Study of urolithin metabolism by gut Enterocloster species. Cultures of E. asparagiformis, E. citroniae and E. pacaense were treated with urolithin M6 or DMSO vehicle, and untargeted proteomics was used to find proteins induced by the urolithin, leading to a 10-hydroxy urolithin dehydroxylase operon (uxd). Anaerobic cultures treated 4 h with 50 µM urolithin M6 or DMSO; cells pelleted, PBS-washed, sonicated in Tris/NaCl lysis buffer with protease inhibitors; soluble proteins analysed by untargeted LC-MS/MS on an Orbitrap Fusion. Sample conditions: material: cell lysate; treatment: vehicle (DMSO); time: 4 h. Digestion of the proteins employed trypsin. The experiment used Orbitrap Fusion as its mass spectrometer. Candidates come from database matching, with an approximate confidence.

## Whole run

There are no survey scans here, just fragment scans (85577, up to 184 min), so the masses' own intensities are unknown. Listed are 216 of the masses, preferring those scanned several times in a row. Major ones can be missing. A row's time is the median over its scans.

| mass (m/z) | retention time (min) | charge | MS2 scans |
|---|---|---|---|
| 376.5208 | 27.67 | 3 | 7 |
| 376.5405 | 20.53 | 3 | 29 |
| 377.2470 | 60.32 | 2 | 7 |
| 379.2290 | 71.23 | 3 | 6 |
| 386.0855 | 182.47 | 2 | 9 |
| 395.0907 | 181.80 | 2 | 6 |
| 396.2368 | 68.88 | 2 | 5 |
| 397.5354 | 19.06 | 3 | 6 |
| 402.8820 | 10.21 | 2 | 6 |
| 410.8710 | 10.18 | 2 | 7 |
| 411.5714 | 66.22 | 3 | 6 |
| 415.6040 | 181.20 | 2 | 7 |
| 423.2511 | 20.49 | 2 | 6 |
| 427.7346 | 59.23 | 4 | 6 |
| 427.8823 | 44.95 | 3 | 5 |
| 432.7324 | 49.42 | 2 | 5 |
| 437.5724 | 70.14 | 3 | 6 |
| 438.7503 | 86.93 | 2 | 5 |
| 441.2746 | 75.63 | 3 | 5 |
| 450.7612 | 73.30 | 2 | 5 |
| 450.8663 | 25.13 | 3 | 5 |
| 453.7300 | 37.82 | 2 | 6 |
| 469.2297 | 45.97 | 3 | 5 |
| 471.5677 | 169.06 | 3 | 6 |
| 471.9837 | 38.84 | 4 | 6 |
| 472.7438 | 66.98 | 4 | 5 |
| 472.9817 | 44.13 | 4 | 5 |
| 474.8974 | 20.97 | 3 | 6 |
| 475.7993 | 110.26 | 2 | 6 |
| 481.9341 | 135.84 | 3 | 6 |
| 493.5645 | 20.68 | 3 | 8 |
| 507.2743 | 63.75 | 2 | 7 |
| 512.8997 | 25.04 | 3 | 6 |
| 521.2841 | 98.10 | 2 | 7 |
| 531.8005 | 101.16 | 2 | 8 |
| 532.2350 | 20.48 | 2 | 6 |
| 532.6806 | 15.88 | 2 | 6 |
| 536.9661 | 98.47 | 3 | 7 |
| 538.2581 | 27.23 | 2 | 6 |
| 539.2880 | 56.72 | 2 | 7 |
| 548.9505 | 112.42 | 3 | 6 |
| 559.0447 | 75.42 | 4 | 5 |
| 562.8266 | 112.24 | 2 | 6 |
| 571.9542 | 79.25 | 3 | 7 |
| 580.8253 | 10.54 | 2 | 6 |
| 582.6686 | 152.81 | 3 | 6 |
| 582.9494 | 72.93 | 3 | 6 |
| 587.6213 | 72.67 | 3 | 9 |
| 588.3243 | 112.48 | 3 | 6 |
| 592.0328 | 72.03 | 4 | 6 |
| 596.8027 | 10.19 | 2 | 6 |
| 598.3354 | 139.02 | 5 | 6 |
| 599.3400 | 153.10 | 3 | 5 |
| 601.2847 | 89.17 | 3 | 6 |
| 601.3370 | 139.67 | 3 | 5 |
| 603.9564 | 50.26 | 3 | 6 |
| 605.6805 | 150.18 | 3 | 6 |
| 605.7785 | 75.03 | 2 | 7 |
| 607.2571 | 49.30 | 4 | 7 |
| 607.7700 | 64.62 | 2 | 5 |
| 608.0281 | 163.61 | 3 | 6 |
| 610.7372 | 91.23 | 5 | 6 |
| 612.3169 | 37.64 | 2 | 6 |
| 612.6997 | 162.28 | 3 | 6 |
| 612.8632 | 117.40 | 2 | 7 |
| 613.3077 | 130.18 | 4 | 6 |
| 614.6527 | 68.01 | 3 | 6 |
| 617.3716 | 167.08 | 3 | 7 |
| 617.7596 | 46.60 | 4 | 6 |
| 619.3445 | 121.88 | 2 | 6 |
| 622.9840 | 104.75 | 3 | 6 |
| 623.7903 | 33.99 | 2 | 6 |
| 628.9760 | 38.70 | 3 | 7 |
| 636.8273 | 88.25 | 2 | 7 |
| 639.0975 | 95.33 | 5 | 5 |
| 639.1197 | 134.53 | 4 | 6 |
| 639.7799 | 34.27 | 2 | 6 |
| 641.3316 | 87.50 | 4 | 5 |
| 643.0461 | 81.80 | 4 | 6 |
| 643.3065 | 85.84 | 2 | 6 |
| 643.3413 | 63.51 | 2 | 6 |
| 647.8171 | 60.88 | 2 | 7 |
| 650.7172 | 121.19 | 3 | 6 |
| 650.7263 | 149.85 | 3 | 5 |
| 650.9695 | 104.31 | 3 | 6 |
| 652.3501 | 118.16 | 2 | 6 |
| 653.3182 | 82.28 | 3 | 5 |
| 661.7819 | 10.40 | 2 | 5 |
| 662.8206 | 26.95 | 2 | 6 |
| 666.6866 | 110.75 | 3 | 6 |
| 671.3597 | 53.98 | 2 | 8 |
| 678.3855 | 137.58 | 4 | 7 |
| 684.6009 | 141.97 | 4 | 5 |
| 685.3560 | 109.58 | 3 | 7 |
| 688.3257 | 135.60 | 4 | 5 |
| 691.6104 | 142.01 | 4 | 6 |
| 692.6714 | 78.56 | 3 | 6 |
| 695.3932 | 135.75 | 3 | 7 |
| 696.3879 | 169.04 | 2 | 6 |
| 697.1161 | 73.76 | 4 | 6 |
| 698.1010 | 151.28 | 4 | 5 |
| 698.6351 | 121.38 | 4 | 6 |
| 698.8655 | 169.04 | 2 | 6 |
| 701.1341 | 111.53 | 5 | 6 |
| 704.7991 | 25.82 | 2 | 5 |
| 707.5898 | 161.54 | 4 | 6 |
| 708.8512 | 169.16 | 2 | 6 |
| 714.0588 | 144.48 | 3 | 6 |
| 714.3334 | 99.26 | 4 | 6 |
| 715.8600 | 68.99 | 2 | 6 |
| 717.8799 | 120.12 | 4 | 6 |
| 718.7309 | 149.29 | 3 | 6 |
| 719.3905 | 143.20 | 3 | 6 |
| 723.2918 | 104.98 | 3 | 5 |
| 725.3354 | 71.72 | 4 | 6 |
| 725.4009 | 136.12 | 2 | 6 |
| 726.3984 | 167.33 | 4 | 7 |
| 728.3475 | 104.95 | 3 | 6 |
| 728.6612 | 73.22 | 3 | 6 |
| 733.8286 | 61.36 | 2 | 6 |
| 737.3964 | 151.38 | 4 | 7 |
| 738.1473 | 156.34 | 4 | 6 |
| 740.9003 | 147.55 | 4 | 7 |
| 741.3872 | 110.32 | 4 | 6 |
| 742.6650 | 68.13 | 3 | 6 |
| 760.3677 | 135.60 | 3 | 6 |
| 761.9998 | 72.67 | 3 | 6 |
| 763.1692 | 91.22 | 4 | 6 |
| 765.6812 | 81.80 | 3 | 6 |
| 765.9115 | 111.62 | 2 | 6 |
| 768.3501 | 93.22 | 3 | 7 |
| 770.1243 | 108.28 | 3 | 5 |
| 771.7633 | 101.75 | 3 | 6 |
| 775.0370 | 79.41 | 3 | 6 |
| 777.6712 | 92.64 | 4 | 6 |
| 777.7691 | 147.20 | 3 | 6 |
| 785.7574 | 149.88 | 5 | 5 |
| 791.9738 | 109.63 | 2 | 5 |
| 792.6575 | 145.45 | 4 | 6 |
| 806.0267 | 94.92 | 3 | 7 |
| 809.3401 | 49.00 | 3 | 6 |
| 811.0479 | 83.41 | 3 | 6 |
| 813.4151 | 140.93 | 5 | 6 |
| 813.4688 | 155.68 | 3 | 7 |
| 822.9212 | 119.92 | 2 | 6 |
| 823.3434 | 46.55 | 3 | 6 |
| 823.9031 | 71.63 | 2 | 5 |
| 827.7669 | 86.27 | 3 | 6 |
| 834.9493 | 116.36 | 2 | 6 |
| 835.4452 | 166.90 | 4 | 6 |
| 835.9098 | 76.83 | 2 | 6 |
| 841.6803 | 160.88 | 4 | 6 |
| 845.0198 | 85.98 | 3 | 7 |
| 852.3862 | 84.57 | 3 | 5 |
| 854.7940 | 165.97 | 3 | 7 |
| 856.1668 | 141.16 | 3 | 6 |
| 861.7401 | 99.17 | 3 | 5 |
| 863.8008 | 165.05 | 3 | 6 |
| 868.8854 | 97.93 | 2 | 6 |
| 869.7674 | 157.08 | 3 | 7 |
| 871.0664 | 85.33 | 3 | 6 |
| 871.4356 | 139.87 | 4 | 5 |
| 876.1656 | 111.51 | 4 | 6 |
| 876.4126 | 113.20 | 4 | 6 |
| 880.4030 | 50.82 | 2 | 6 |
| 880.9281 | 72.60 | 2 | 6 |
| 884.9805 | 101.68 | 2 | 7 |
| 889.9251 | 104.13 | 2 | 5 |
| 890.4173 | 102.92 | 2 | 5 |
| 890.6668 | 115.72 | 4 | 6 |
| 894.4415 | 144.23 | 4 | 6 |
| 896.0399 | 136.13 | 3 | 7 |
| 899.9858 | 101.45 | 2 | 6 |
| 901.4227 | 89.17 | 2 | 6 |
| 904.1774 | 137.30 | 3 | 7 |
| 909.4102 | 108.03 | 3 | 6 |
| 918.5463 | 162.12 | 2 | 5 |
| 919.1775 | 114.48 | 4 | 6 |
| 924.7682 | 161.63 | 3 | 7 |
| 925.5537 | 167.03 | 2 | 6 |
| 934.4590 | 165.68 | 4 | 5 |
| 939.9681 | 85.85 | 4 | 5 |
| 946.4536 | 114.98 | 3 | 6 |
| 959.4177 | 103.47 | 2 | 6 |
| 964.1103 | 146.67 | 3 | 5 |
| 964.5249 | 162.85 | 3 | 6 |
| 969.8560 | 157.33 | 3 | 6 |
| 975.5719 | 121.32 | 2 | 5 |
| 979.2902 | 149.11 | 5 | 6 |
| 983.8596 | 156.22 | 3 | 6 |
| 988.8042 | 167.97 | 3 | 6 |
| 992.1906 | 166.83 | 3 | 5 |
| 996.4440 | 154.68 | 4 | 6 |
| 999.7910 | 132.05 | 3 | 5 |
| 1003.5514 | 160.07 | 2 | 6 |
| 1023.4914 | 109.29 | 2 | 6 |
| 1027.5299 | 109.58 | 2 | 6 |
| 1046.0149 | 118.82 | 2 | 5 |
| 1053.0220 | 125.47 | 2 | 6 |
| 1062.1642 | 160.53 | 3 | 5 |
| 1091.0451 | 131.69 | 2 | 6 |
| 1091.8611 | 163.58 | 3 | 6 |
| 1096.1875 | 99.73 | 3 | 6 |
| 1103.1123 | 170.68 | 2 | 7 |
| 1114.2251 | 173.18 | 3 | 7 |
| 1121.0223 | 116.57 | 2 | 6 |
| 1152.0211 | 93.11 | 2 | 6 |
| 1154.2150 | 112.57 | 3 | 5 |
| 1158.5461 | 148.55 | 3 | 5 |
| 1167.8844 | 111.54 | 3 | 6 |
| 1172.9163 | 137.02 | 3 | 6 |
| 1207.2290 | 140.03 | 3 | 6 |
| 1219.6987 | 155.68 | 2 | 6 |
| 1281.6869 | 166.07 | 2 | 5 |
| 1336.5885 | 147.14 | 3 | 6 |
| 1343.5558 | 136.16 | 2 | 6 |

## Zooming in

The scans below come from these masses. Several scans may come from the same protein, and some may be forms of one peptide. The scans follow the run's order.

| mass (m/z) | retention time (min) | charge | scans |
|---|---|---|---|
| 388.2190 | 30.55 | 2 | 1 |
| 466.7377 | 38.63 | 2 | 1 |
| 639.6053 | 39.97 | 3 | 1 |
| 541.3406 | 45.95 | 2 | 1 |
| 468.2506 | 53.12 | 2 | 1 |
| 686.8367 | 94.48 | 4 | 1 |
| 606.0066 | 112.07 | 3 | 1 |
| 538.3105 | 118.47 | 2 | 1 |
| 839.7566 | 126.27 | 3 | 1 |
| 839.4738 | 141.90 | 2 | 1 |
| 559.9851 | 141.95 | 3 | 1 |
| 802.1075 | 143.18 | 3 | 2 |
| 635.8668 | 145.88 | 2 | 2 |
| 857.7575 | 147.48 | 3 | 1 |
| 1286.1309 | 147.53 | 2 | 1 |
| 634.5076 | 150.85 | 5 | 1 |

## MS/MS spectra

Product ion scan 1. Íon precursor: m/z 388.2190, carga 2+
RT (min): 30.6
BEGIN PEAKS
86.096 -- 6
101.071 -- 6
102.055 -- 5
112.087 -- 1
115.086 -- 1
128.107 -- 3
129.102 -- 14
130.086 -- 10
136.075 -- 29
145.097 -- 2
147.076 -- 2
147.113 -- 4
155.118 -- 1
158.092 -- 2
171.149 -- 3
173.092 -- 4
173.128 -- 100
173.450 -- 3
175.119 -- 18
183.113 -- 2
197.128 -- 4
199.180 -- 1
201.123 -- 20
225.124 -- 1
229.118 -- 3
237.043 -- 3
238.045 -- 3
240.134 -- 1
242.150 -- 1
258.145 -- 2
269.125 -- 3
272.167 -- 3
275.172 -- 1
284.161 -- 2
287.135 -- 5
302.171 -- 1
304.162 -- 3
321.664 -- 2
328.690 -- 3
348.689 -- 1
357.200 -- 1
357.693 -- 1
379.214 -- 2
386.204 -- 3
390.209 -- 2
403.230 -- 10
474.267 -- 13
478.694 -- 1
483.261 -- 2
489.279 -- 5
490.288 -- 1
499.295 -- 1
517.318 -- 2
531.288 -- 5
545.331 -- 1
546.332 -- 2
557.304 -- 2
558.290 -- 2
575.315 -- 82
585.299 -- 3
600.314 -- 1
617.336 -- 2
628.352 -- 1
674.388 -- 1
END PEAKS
Peptide call: TVTAVER
Confidence: very strong, 99%
From: GTPase Der (der, A0ABV2FV61, Enterocloster citroniae)
Labelled peaks:
102.055: imm(E)
112.087: imm(R-NH3)
145.097: TA-CO internal
158.092: y1-NH3
173.092: TA internal
173.128: a2
175.119: y1
183.113: b2-H2O
201.123: b2
229.118: VE internal
284.161: b3-H2O
287.135: y2-NH3
302.171: b3
304.162: y2
328.690: y6-H2O(2+)
379.214: prec-H2O(2+)
386.204: y3-NH3
403.230: y3
474.267: y4
557.304: y5-H2O
558.290: y5-NH3
575.315: y5
674.388: y6

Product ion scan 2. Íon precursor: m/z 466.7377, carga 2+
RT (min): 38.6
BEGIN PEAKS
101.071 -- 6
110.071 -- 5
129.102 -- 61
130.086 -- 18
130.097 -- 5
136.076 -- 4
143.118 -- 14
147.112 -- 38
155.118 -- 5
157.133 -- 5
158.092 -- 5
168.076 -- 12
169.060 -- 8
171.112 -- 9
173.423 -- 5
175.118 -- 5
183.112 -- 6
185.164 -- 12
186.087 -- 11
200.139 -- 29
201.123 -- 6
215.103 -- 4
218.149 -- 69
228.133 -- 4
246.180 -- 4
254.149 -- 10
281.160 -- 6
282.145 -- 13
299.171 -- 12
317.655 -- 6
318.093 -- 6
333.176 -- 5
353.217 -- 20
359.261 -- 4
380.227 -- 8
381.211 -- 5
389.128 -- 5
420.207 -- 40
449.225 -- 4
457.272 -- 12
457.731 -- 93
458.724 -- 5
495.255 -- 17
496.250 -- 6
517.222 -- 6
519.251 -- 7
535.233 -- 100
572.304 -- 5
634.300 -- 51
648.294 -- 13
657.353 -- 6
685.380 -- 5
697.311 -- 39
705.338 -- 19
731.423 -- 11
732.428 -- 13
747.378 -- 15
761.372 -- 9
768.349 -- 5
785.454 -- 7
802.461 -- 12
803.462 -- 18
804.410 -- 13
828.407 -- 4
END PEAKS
Peptide call: QGLVDSDAK
Confidence: very strong, 99%
From: GTPase Der (der, A0ABV2FV61, Enterocloster citroniae)
Labelled peaks:
101.071: a1
129.102: y1-H2O
130.086: y1-NH3
143.118: GL-CO internal
147.112: y1
158.092: a2
168.076: b2-H2O
169.060: b2-NH3
171.112: GL internal
186.087: b2
201.123: y2-NH3
215.103: VD internal
218.149: y2
281.160: b3-H2O
282.145: b3-NH3
299.171: b3
317.655: y6(2+)
318.093: DSD internal
333.176: y3
380.227: b4-H2O
381.211: b4-NH3
389.128: DSDA internal
420.207: y4
457.731: prec-H2O(2+)
495.255: b5-H2O
517.222: y5-H2O
535.233: y5
634.300: y6
697.311: b7-H2O
768.349: b8-H2O
804.410: y8
Probably mixed in: KAGTVDLVK [z=2] - b2 200.139, y2 246.180, y3 359.261, b6 572.304, y7 731.423, y8 802.461

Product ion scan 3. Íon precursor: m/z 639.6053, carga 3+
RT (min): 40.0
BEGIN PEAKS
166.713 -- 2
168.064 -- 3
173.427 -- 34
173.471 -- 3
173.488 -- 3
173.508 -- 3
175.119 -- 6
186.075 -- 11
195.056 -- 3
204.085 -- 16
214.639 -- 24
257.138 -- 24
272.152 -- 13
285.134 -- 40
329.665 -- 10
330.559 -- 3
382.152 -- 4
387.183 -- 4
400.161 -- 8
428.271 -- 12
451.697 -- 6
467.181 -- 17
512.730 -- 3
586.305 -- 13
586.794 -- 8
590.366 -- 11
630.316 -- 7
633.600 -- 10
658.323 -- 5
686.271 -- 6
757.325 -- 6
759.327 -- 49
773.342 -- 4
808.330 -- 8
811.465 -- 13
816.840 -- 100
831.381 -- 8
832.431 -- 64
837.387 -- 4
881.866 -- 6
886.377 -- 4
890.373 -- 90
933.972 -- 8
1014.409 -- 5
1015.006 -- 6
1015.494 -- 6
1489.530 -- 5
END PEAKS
Peptide call: HFDGTQAEEEDDDRPR
Confidence: very strong, 99%
From: GTPase Der (der, A0ABV2FV61, Enterocloster citroniae)
Labelled peaks:
175.119: y1
214.639: y3(2+)
257.138: a2
272.152: y4(2+)
285.134: b2
329.665: y5(2+)
382.152: b3-H2O
387.183: y6(2+)
400.161: b3
428.271: y3
451.697: y7(2+)
633.600: prec-H2O(3+)
658.323: y5
757.325: b7
759.327: y13(2+)
773.342: y6
808.330: y14-NH3(2+)
816.840: y14(2+)
881.866: y15-NH3(2+)
886.377: b8
890.373: y15(2+)
1014.409: y8-NH3
1489.530: b13

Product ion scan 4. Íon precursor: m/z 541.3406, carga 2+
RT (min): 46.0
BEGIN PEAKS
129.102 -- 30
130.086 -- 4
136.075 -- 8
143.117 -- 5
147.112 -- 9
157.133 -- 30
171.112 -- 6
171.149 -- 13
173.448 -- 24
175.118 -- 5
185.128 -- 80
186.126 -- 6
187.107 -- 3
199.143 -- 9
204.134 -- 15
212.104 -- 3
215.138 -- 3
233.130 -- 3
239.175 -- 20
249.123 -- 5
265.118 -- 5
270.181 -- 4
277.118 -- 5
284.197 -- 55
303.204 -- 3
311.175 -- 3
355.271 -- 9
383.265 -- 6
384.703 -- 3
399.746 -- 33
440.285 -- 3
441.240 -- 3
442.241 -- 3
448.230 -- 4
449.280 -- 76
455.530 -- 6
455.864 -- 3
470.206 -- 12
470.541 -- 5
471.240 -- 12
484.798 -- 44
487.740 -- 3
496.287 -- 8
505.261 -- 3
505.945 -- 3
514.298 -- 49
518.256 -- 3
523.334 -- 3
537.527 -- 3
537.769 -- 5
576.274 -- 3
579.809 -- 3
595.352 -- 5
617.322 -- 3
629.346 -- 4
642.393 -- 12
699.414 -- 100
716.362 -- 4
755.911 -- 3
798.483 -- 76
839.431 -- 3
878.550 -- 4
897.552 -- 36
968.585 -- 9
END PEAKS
Peptide call: IAVVGKPNVGK
Confidence: very strong, 99%
From: GTPase Der (der, A0ABV2FV61, Enterocloster citroniae)
Labelled peaks:
129.102: y1-H2O
130.086: y1-NH3
143.117: AV-CO internal
147.112: y1
157.133: a2
171.112: AV internal
171.149: VV-CO internal
185.128: b2
187.107: y2-NH3
199.143: VV internal
204.134: y2
212.104: PN internal
270.181: AVV internal
284.197: b3
303.204: y3
355.271: a4
383.265: b4
399.746: y8(2+)
440.285: b5
449.280: y9(2+)
484.798: y10(2+)
514.298: y5
642.393: y6
699.414: y7
798.483: y8
878.550: b9
897.552: y9
968.585: y10

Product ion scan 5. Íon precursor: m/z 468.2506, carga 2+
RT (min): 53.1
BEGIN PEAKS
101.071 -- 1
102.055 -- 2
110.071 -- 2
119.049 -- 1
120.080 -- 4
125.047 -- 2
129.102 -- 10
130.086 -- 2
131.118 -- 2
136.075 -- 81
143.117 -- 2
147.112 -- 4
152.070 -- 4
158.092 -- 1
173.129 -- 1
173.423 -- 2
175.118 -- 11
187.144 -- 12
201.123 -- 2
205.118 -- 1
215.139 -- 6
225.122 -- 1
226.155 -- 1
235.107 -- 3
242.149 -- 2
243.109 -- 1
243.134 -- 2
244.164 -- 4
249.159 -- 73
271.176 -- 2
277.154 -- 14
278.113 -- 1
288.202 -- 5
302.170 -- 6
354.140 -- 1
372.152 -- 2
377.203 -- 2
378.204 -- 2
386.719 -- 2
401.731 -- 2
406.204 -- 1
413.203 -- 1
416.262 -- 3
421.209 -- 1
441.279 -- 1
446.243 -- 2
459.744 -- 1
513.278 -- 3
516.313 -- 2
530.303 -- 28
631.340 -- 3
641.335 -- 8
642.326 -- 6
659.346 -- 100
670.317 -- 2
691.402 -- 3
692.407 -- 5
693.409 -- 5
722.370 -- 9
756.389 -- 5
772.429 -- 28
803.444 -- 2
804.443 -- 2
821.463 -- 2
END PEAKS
Peptide call: YLENQIR
Confidence: very strong, 99%
From: GTPase Der (der, A0ABV2FV61, Enterocloster citroniae)
Labelled peaks:
101.071: imm(Q)
102.055: imm(E)
136.075: imm(Y)
158.092: y1-NH3
175.118: y1
215.139: LE-CO internal
225.122: LE-H2O internal
242.149: QI internal
243.109: NQ internal
243.134: LE internal
249.159: a2
271.176: y2-NH3
277.154: b2
288.202: y2
354.140: ENQ-H2O internal
372.152: ENQ internal
378.204: a3
386.719: y6(2+)
416.262: y3
513.278: y4-NH3
530.303: y4
641.335: y5-H2O
659.346: y5
772.429: y6

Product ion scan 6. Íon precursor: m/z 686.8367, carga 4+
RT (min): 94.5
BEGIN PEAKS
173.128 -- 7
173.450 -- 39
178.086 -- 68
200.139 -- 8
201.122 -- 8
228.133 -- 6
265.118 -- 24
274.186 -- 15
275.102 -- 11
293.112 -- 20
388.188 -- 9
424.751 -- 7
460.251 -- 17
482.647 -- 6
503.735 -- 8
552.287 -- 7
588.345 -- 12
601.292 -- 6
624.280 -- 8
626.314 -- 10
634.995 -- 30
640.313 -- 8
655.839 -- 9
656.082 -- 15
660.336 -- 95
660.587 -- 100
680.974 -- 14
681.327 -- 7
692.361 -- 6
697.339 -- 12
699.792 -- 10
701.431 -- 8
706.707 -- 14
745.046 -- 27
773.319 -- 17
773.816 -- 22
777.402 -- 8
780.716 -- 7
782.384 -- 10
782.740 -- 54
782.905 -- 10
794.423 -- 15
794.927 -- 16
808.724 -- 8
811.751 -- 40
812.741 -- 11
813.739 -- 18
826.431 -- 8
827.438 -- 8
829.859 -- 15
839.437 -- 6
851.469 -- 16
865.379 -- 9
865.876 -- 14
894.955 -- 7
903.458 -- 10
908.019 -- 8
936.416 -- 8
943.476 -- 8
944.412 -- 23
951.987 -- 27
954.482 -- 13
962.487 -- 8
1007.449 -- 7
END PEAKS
Peptide call: no reliable match

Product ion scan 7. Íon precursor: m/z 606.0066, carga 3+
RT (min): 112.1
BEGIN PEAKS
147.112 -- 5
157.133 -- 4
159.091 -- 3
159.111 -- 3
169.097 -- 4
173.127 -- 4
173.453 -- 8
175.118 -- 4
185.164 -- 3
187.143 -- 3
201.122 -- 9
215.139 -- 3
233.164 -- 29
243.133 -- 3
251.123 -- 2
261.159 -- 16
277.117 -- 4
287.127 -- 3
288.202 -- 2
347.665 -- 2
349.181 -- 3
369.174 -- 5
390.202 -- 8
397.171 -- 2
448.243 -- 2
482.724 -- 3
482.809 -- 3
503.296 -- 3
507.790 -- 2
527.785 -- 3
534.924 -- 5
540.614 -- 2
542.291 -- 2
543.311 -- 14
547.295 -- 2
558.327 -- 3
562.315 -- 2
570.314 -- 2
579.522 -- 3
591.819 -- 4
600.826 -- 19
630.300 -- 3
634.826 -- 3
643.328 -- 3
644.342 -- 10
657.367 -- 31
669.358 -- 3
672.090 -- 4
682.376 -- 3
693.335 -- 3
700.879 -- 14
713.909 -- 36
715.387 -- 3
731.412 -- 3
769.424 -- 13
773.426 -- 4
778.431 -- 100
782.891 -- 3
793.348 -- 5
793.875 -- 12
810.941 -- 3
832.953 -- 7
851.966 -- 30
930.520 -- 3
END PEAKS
Peptide call: LFELIDAVRQNQTLR
Confidence: very strong, 99%
From: GTPase Der (der, A0ABV2FV61, Enterocloster citroniae)
Labelled peaks:
175.118: y1
187.143: TL-CO internal
215.139: TL internal
233.164: a2
243.133: EL internal
261.159: b2
277.117: FE internal
288.202: y2
390.202: b3
507.790: y8(2+)
543.311: y9(2+)
591.819: y10-H2O(2+)
600.826: y10(2+)
657.367: y11(2+)
713.909: y12(2+)
769.424: y13-H2O(2+)
778.431: y13(2+)
851.966: y14(2+)

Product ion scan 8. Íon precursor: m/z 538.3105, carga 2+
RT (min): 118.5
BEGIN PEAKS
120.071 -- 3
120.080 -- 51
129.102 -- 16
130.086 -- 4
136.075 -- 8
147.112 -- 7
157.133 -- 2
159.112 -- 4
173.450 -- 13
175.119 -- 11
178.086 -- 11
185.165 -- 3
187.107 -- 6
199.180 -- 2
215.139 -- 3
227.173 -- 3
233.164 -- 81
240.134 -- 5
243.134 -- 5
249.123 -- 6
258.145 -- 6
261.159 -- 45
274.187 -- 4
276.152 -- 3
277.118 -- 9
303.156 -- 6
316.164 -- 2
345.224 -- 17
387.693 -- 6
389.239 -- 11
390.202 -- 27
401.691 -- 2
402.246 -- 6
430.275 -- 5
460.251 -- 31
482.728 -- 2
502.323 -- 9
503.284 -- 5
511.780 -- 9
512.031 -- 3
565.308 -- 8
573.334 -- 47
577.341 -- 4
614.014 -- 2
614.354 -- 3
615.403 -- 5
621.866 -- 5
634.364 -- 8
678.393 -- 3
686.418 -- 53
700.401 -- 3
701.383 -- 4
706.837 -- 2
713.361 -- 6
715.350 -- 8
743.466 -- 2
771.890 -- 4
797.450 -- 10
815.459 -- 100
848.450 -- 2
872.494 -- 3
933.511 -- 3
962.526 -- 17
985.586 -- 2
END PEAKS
Against scan 7, this peptide measures about 740.39 Da lighter. The peaks in common include that scan's b2, b3 and y1.
Peptide call: LFELIDAVR
Confidence: very strong, 99%
From: GTPase Der (der, A0ABV2FV61, Enterocloster citroniae)
Labelled peaks:
120.080: imm(F)
175.119: y1
199.180: LI-CO internal
215.139: EL-CO internal
227.173: LI internal
233.164: a2
243.134: EL internal
249.123: FE-CO internal
261.159: b2
274.187: y2
277.118: FE internal
345.224: y3
390.202: b3
460.251: y4
503.284: b4
573.334: y5
686.418: y6
797.450: y7-H2O
815.459: y7
962.526: y8

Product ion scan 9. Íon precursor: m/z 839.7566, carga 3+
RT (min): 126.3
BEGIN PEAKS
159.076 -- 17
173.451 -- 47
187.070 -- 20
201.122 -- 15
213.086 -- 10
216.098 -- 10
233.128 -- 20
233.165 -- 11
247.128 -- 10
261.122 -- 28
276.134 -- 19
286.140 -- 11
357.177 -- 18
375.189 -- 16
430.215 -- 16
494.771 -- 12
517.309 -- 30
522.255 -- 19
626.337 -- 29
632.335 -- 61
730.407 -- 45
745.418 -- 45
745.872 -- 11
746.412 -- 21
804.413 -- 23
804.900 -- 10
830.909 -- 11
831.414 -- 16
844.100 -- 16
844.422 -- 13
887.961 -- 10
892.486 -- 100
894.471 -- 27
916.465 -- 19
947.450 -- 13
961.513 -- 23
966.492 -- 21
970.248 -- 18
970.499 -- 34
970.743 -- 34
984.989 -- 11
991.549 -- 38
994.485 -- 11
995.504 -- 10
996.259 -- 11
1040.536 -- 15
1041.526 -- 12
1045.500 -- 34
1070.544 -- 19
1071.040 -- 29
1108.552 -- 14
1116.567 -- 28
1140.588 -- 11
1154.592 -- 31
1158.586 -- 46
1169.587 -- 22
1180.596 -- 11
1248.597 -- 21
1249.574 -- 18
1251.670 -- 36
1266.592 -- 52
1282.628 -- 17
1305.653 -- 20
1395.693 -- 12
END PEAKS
Peptide call: DAVDTEIIHNGTPYVFIDTAGLR
Confidence: strong, 90%
From: GTPase Der (der, A0ABV2FV61, Enterocloster citroniae)
Labelled peaks:
159.076: a2
187.070: b2
286.140: b3
517.309: y5
626.337: y11(2+)
632.335: y6
745.418: y7
892.486: y8
966.492: a9
991.549: y9
994.485: b9
1116.567: y20(2+)
1248.597: b12-H2O
1249.574: b12-NH3
1251.670: y11
1266.592: b12

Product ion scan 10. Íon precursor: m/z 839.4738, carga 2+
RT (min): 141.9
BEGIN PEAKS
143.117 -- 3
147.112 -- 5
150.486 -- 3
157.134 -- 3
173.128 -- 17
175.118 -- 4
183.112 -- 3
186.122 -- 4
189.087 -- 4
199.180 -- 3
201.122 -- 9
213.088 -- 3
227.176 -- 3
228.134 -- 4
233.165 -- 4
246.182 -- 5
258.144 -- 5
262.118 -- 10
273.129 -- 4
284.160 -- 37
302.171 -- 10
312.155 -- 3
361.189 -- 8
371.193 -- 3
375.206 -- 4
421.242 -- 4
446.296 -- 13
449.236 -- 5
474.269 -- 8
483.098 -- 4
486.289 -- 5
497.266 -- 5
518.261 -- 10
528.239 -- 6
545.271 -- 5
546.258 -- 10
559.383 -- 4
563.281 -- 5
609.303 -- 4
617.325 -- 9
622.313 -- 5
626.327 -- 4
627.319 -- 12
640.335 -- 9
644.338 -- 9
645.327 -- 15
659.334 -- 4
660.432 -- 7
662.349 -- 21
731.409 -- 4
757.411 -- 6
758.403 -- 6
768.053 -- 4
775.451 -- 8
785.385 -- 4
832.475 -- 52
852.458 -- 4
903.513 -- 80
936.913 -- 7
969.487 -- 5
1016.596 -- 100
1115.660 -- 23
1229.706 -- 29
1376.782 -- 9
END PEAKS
Peptide call: STLFNVIAGDTISIVK
Confidence: very strong, 99%
From: GTPase Der (der, A0ABV2FV61, Enterocloster citroniae)
Labelled peaks:
147.112: y1
173.128: IS-CO internal
183.112: IS-H2O internal
189.087: b2
201.122: IS internal
246.182: y2
262.118: FN internal
284.160: b3-H2O
302.171: b3
361.189: FNV internal
421.242: a4
446.296: y4
449.236: b4
474.269: LFNV internal
545.271: b5-H2O
546.258: b5-NH3
559.383: y5
563.281: b5
644.338: b6-H2O
645.327: b6-NH3
660.432: y6
662.349: b6
758.403: b7-NH3
775.451: y7
832.475: y8
903.513: y9
1016.596: y10
1115.660: y11
1229.706: y12
1376.782: y13

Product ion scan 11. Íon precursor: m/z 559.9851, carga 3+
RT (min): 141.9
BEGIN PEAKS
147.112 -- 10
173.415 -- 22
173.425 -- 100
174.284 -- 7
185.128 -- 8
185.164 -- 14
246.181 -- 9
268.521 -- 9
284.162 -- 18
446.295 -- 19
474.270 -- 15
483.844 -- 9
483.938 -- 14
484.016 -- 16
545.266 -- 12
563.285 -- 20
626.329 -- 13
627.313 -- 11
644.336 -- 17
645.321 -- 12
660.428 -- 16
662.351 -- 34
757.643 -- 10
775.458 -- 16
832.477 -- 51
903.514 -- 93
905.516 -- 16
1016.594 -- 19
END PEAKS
Same neutral mass as scan 10, at another charge and at about the same time. Recurring here: scan 10's y1, y2, y4, y6, y7, y8, y9 and y10.
Peptide call: STLFNVIAGDTISIVK
Confidence: very strong, 99%
From: GTPase Der (der, A0ABV2FV61, Enterocloster citroniae)
Labelled peaks:
147.112: y1
185.128: IA internal
246.181: y2
284.162: b3-H2O
446.295: y4
474.270: LFNV internal
545.266: b5-H2O
563.285: b5
644.336: b6-H2O
645.321: b6-NH3
660.428: y6
662.351: b6
775.458: y7
832.477: y8
903.514: y9
1016.594: y10

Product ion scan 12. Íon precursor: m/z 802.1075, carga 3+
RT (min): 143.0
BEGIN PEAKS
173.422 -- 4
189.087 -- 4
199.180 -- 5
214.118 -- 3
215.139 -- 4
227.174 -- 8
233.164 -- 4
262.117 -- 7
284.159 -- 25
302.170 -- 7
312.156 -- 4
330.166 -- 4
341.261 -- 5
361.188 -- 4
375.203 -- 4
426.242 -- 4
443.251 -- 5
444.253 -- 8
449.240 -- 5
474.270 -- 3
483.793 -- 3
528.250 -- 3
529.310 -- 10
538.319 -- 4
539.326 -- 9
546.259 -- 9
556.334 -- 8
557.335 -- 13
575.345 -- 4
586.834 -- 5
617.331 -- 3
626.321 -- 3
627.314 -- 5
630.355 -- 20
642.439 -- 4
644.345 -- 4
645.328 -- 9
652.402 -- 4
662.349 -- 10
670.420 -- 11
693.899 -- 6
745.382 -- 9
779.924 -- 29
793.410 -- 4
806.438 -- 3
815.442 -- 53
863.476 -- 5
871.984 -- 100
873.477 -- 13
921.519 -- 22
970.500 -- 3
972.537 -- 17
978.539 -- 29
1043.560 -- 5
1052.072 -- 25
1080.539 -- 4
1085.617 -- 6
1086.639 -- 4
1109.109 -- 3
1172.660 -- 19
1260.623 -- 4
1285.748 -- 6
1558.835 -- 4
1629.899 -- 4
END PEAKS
Compared with scan 11, this peptide measures about 726.37 Da heavier. Shared peaks include that scan's b6. Moved by the same mass: that scan's y1 to 873.477 (y8 here), y2 to 972.537 (y9 here), y4 to 1172.660 (y11 here), y8 to 1558.835 (y15 here).
Peptide call: STLFNVIAGDTISIVKDTPGVTR
Confidence: very strong, 99%
From: GTPase Der (der, A0ABV2FV61, Enterocloster citroniae)
Labelled peaks:
189.087: b2
214.118: NV internal
215.139: TL internal
262.117: FN internal
284.159: b3-H2O
302.170: b3
312.156: DTI-H2O internal
330.166: DTI internal
361.188: FNV internal
375.203: LFN internal
449.240: b4
474.270: LFNV internal
529.310: y5
546.259: b5-NH3
586.834: y11(2+)
630.355: y6
644.345: b6-H2O
645.328: b6-NH3
662.349: b6
693.899: y13(2+)
745.382: y7
779.924: y15(2+)
806.438: y16-H2O(2+)
815.442: y16(2+)
863.476: y17-NH3(2+)
871.984: y17(2+)
873.477: y8
921.519: y18(2+)
972.537: y9
978.539: y19(2+)
1043.560: y20-NH3(2+)
1052.072: y20(2+)
1172.660: y11
1285.748: y12
1558.835: y15

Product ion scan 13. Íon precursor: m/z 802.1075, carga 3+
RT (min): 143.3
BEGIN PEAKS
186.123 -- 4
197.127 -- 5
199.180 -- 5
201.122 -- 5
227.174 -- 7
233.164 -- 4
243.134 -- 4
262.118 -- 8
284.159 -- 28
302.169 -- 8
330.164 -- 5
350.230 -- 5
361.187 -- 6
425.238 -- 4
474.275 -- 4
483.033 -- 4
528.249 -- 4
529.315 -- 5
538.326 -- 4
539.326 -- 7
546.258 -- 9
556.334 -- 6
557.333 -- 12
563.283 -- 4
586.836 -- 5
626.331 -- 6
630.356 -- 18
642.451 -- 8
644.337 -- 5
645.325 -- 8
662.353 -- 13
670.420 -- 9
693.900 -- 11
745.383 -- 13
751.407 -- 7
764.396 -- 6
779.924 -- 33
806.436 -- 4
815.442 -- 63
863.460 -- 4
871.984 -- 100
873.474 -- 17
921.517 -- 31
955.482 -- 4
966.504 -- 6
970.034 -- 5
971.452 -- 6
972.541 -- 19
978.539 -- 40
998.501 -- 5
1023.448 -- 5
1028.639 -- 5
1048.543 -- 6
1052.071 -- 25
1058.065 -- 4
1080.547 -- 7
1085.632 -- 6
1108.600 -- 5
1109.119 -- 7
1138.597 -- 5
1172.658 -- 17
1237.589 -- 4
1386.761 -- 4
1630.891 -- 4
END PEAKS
The same precursor as scan 12 and at about the same time. Recurring here: that scan's y11(2+), y13(2+), y15(2+), y16(2+), y17(2+), y18(2+), y19(2+) and y20(2+).
Peptide call: STLFNVIAGDTISIVKDTPGVTR
Confidence: very strong, 99%
From: GTPase Der (der, A0ABV2FV61, Enterocloster citroniae)
Labelled peaks:
201.122: IS internal
262.118: FN internal
284.159: b3-H2O
302.169: b3
330.164: DTI internal
361.187: FNV internal
529.315: y5
546.258: b5-NH3
563.283: b5
586.836: y11(2+)
630.356: y6
644.337: b6-H2O
645.325: b6-NH3
662.353: b6
693.900: y13(2+)
745.383: y7
751.407: y14(2+)
779.924: y15(2+)
806.436: y16-H2O(2+)
815.442: y16(2+)
863.460: y17-NH3(2+)
871.984: y17(2+)
873.474: y8
921.517: y18(2+)
970.034: y19-NH3(2+)
972.541: y9
978.539: y19(2+)
1052.071: y20(2+)
1085.632: y10
1108.600: y21(2+)
1172.658: y11

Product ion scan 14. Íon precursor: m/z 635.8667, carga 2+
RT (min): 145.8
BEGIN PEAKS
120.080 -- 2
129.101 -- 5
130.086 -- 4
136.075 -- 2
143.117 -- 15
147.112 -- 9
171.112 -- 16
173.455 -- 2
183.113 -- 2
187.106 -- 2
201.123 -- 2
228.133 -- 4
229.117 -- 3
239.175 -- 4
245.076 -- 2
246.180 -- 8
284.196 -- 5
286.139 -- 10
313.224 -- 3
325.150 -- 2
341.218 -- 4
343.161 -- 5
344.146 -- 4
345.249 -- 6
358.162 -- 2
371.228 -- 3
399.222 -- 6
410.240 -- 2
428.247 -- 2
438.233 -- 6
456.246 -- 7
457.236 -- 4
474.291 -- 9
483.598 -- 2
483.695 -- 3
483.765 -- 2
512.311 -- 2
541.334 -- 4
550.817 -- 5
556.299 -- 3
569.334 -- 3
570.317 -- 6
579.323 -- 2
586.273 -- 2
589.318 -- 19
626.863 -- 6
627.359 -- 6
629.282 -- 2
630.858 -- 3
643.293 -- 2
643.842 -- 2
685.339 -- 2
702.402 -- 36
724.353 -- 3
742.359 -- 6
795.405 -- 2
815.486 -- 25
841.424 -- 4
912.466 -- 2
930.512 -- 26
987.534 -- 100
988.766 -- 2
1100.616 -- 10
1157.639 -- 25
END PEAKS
Peptide call: LGIGDLLDEVVK
Confidence: very strong, 99%
From: GTPase Der (der, A0ABV2FV61, Enterocloster citroniae)
Labelled peaks:
129.101: y1-H2O
130.086: y1-NH3
143.117: a2
147.112: y1
171.112: b2
201.123: DL-CO internal
228.133: GIG internal
229.117: DL internal
245.076: DE internal
246.180: y2
284.196: b3
286.139: IGD internal
313.224: a4
341.218: b4
343.161: GIGD internal
344.146: DEV internal
345.249: y3
358.162: LDE internal
399.222: IGDL internal
428.247: a5
438.233: b5-H2O
456.246: b5
474.291: y4
550.817: y10(2+)
570.317: y11-H2O(2+)
579.323: y11(2+)
589.318: y5
626.863: prec-H2O(2+)
627.359: prec-H2O(2+)+i
702.402: y6
815.486: y7
930.512: y8
987.534: y9
1100.616: y10
1157.639: y11

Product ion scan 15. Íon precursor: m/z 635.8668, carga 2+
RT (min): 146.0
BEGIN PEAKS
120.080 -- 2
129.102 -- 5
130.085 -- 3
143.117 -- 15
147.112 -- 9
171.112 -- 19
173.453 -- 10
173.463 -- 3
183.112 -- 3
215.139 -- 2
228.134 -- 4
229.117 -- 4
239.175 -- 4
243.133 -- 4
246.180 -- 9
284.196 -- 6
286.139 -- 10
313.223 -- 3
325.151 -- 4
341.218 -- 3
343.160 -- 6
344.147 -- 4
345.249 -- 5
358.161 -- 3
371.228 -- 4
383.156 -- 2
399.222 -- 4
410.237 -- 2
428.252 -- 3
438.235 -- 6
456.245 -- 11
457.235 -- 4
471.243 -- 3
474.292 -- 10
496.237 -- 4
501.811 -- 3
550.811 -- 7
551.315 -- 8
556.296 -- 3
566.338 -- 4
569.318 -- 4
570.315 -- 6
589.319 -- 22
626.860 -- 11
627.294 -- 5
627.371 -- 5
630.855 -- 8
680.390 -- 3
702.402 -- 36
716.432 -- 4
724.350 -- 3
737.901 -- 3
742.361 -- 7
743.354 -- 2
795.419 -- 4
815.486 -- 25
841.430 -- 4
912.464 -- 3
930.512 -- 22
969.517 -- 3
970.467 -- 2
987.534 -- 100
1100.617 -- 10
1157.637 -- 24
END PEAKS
Same precursor as scan 14 and at about the same time. Recurring here: scan 14's y5, y6, y7, y8, y9, y10, y10(2+) and y11.
Peptide call: LGIGDLLDEVVK
Confidence: very strong, 99%
From: GTPase Der (der, A0ABV2FV61, Enterocloster citroniae)
Labelled peaks:
129.102: y1-H2O
130.085: y1-NH3
143.117: a2
147.112: y1
171.112: b2
228.134: GIG internal
229.117: DL internal
246.180: y2
284.196: b3
286.139: IGD internal
313.223: a4
341.218: b4
343.160: GIGD internal
344.147: DEV internal
345.249: y3
358.161: LDE internal
399.222: IGDL internal
428.252: a5
438.235: b5-H2O
456.245: b5
471.243: LLDE internal
474.292: y4
550.811: y10(2+)
551.315: b6-H2O
570.315: y11-H2O(2+)
589.319: y5
626.860: prec-H2O(2+)
702.402: y6
815.486: y7
930.512: y8
969.517: y9-H2O
987.534: y9
1100.617: y10
1157.637: y11

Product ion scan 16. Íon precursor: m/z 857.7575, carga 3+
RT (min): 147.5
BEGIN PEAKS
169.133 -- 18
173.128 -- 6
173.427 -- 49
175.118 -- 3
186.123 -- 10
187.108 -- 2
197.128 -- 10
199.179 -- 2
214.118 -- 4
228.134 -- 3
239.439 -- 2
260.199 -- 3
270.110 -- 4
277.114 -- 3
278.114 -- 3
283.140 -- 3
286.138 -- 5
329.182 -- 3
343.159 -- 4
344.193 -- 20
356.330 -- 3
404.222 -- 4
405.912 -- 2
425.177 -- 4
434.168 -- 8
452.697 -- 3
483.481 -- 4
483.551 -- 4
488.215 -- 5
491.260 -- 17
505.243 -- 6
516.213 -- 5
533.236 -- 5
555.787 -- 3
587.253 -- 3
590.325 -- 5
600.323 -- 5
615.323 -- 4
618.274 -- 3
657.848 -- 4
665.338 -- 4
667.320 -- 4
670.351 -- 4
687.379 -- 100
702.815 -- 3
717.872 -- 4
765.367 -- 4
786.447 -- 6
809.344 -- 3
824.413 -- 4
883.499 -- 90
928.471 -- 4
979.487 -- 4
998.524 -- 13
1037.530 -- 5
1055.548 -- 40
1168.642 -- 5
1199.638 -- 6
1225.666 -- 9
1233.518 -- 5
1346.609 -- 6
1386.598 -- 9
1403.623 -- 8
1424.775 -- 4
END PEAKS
Peptide call: FGNDVFEFYNLGIGDPVPVSAASR
Confidence: very strong, 99%
From: GTPase Der (der, A0ABV2FV61, Enterocloster citroniae)
Labelled peaks:
169.133: PV-CO internal
175.118: y1
187.108: VS internal
197.128: PV internal
228.134: NL internal
270.110: GDP internal
278.114: YN internal
286.138: IGD internal
329.182: VSAA internal
343.159: GIGD internal
344.193: y7(2+)
404.222: y4
434.168: b4
491.260: y5
505.243: a5
516.213: b5-NH3
533.236: b5
587.253: FEFY internal
590.325: y6
670.351: y7-NH3
687.379: y7
786.447: y8
809.344: b7
883.499: y9
998.524: y10
1037.530: y11-H2O
1055.548: y11
1168.642: y12
1225.666: y13
1233.518: b10
1346.609: b11
1386.598: b12-NH3
1403.623: b12

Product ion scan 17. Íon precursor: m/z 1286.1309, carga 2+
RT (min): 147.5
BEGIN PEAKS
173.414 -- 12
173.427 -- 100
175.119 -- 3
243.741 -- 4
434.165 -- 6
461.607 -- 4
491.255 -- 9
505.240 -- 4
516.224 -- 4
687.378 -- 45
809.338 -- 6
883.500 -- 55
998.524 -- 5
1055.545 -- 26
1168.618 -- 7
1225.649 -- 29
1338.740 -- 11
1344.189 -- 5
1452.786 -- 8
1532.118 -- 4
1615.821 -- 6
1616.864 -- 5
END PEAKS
The same neutral mass as scan 16, in a different charge state and at about the same time. Shared peaks include scan 16's y1, y5, y7, y9, y10, y11, y12 and y13.
Peptide call: FGNDVFEFYNLGIGDPVPVSAASR
Confidence: very strong, 99%
From: GTPase Der (der, A0ABV2FV61, Enterocloster citroniae)
Labelled peaks:
175.119: y1
434.165: b4
491.255: y5
687.378: y7
809.338: b7
883.500: y9
998.524: y10
1055.545: y11
1168.618: y12
1225.649: y13
1338.740: y14
1452.786: y15
1615.821: y16

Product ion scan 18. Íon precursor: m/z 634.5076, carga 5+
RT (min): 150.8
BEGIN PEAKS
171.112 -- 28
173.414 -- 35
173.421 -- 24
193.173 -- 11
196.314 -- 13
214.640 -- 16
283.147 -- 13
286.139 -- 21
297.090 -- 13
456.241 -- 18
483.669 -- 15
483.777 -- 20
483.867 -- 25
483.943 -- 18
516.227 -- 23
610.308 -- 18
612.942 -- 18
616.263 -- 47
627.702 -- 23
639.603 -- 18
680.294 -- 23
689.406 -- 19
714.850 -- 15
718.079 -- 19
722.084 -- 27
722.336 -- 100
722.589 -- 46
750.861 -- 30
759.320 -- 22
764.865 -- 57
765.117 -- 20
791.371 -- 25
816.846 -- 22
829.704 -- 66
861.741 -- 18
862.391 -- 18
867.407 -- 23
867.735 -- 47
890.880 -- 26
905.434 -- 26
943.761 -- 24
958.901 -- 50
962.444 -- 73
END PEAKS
Relative to scan 3, the neutral mass is about 1251.71 Da heavier. Shared peaks include scan 3's y3(2+), y13(2+) and y14(2+).
Peptide call: LGIGDLLDEVVKHFDGTQAEEEDDDRPR
Confidence: strong, 90%
From: GTPase Der (der, A0ABV2FV61, Enterocloster citroniae)
Labelled peaks:
171.112: b2
214.640: y3(2+)
286.139: IGD internal
456.241: b5
516.227: y8(2+)
616.263: y10(2+)
639.603: y16(3+)
680.294: y11(2+)
759.320: y13(2+)
791.371: y20(3+)
816.846: y14(2+)
829.704: y21(3+)
867.407: y22(3+)
867.735: y22(3+)+i
958.901: y16(2+)
962.444: y25(3+)

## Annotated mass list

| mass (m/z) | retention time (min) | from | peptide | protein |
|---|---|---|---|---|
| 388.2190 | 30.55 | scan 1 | TVTAVER | der |
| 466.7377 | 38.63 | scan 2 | QGLVDSDAK | der |
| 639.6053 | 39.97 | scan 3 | HFDGTQAEEEDDDRPR | der |
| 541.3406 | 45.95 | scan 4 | IAVVGKPNVGK | der |
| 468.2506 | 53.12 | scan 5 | YLENQIR | der |
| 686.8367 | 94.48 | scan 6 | unassigned | - |
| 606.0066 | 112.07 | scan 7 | LFELIDAVRQNQTLR | der |
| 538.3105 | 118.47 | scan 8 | LFELIDAVR | der |
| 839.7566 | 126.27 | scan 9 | DAVDTEIIHNGTPYVFIDTAGLR | der |
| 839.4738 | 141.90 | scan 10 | STLFNVIAGDTISIVK | der |
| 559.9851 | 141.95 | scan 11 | STLFNVIAGDTISIVK | der |
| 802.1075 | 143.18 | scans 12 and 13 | STLFNVIAGDTISIVKDTPGVTR | der |
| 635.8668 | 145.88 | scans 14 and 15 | LGIGDLLDEVVK | der |
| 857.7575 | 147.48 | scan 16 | FGNDVFEFYNLGIGDPVPVSAASR | der |
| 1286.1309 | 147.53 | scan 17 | FGNDVFEFYNLGIGDPVPVSAASR | der |
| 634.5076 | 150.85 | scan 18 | LGIGDLLDEVVKHFDGTQAEEEDDDRPR | der |

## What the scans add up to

- Scans 1, 2, 3, 4, 5, 7, 8, 9, 10, 11, 12, 13, 14, 15, 16, 17 and 18: 13 peptides of GTPase Der (der, A0ABV2FV61, Enterocloster citroniae). These scans cover residues 17-39, 95-103, 128-190, 214-236, 253-259, 341-355 and 414-420 of its 442 residues.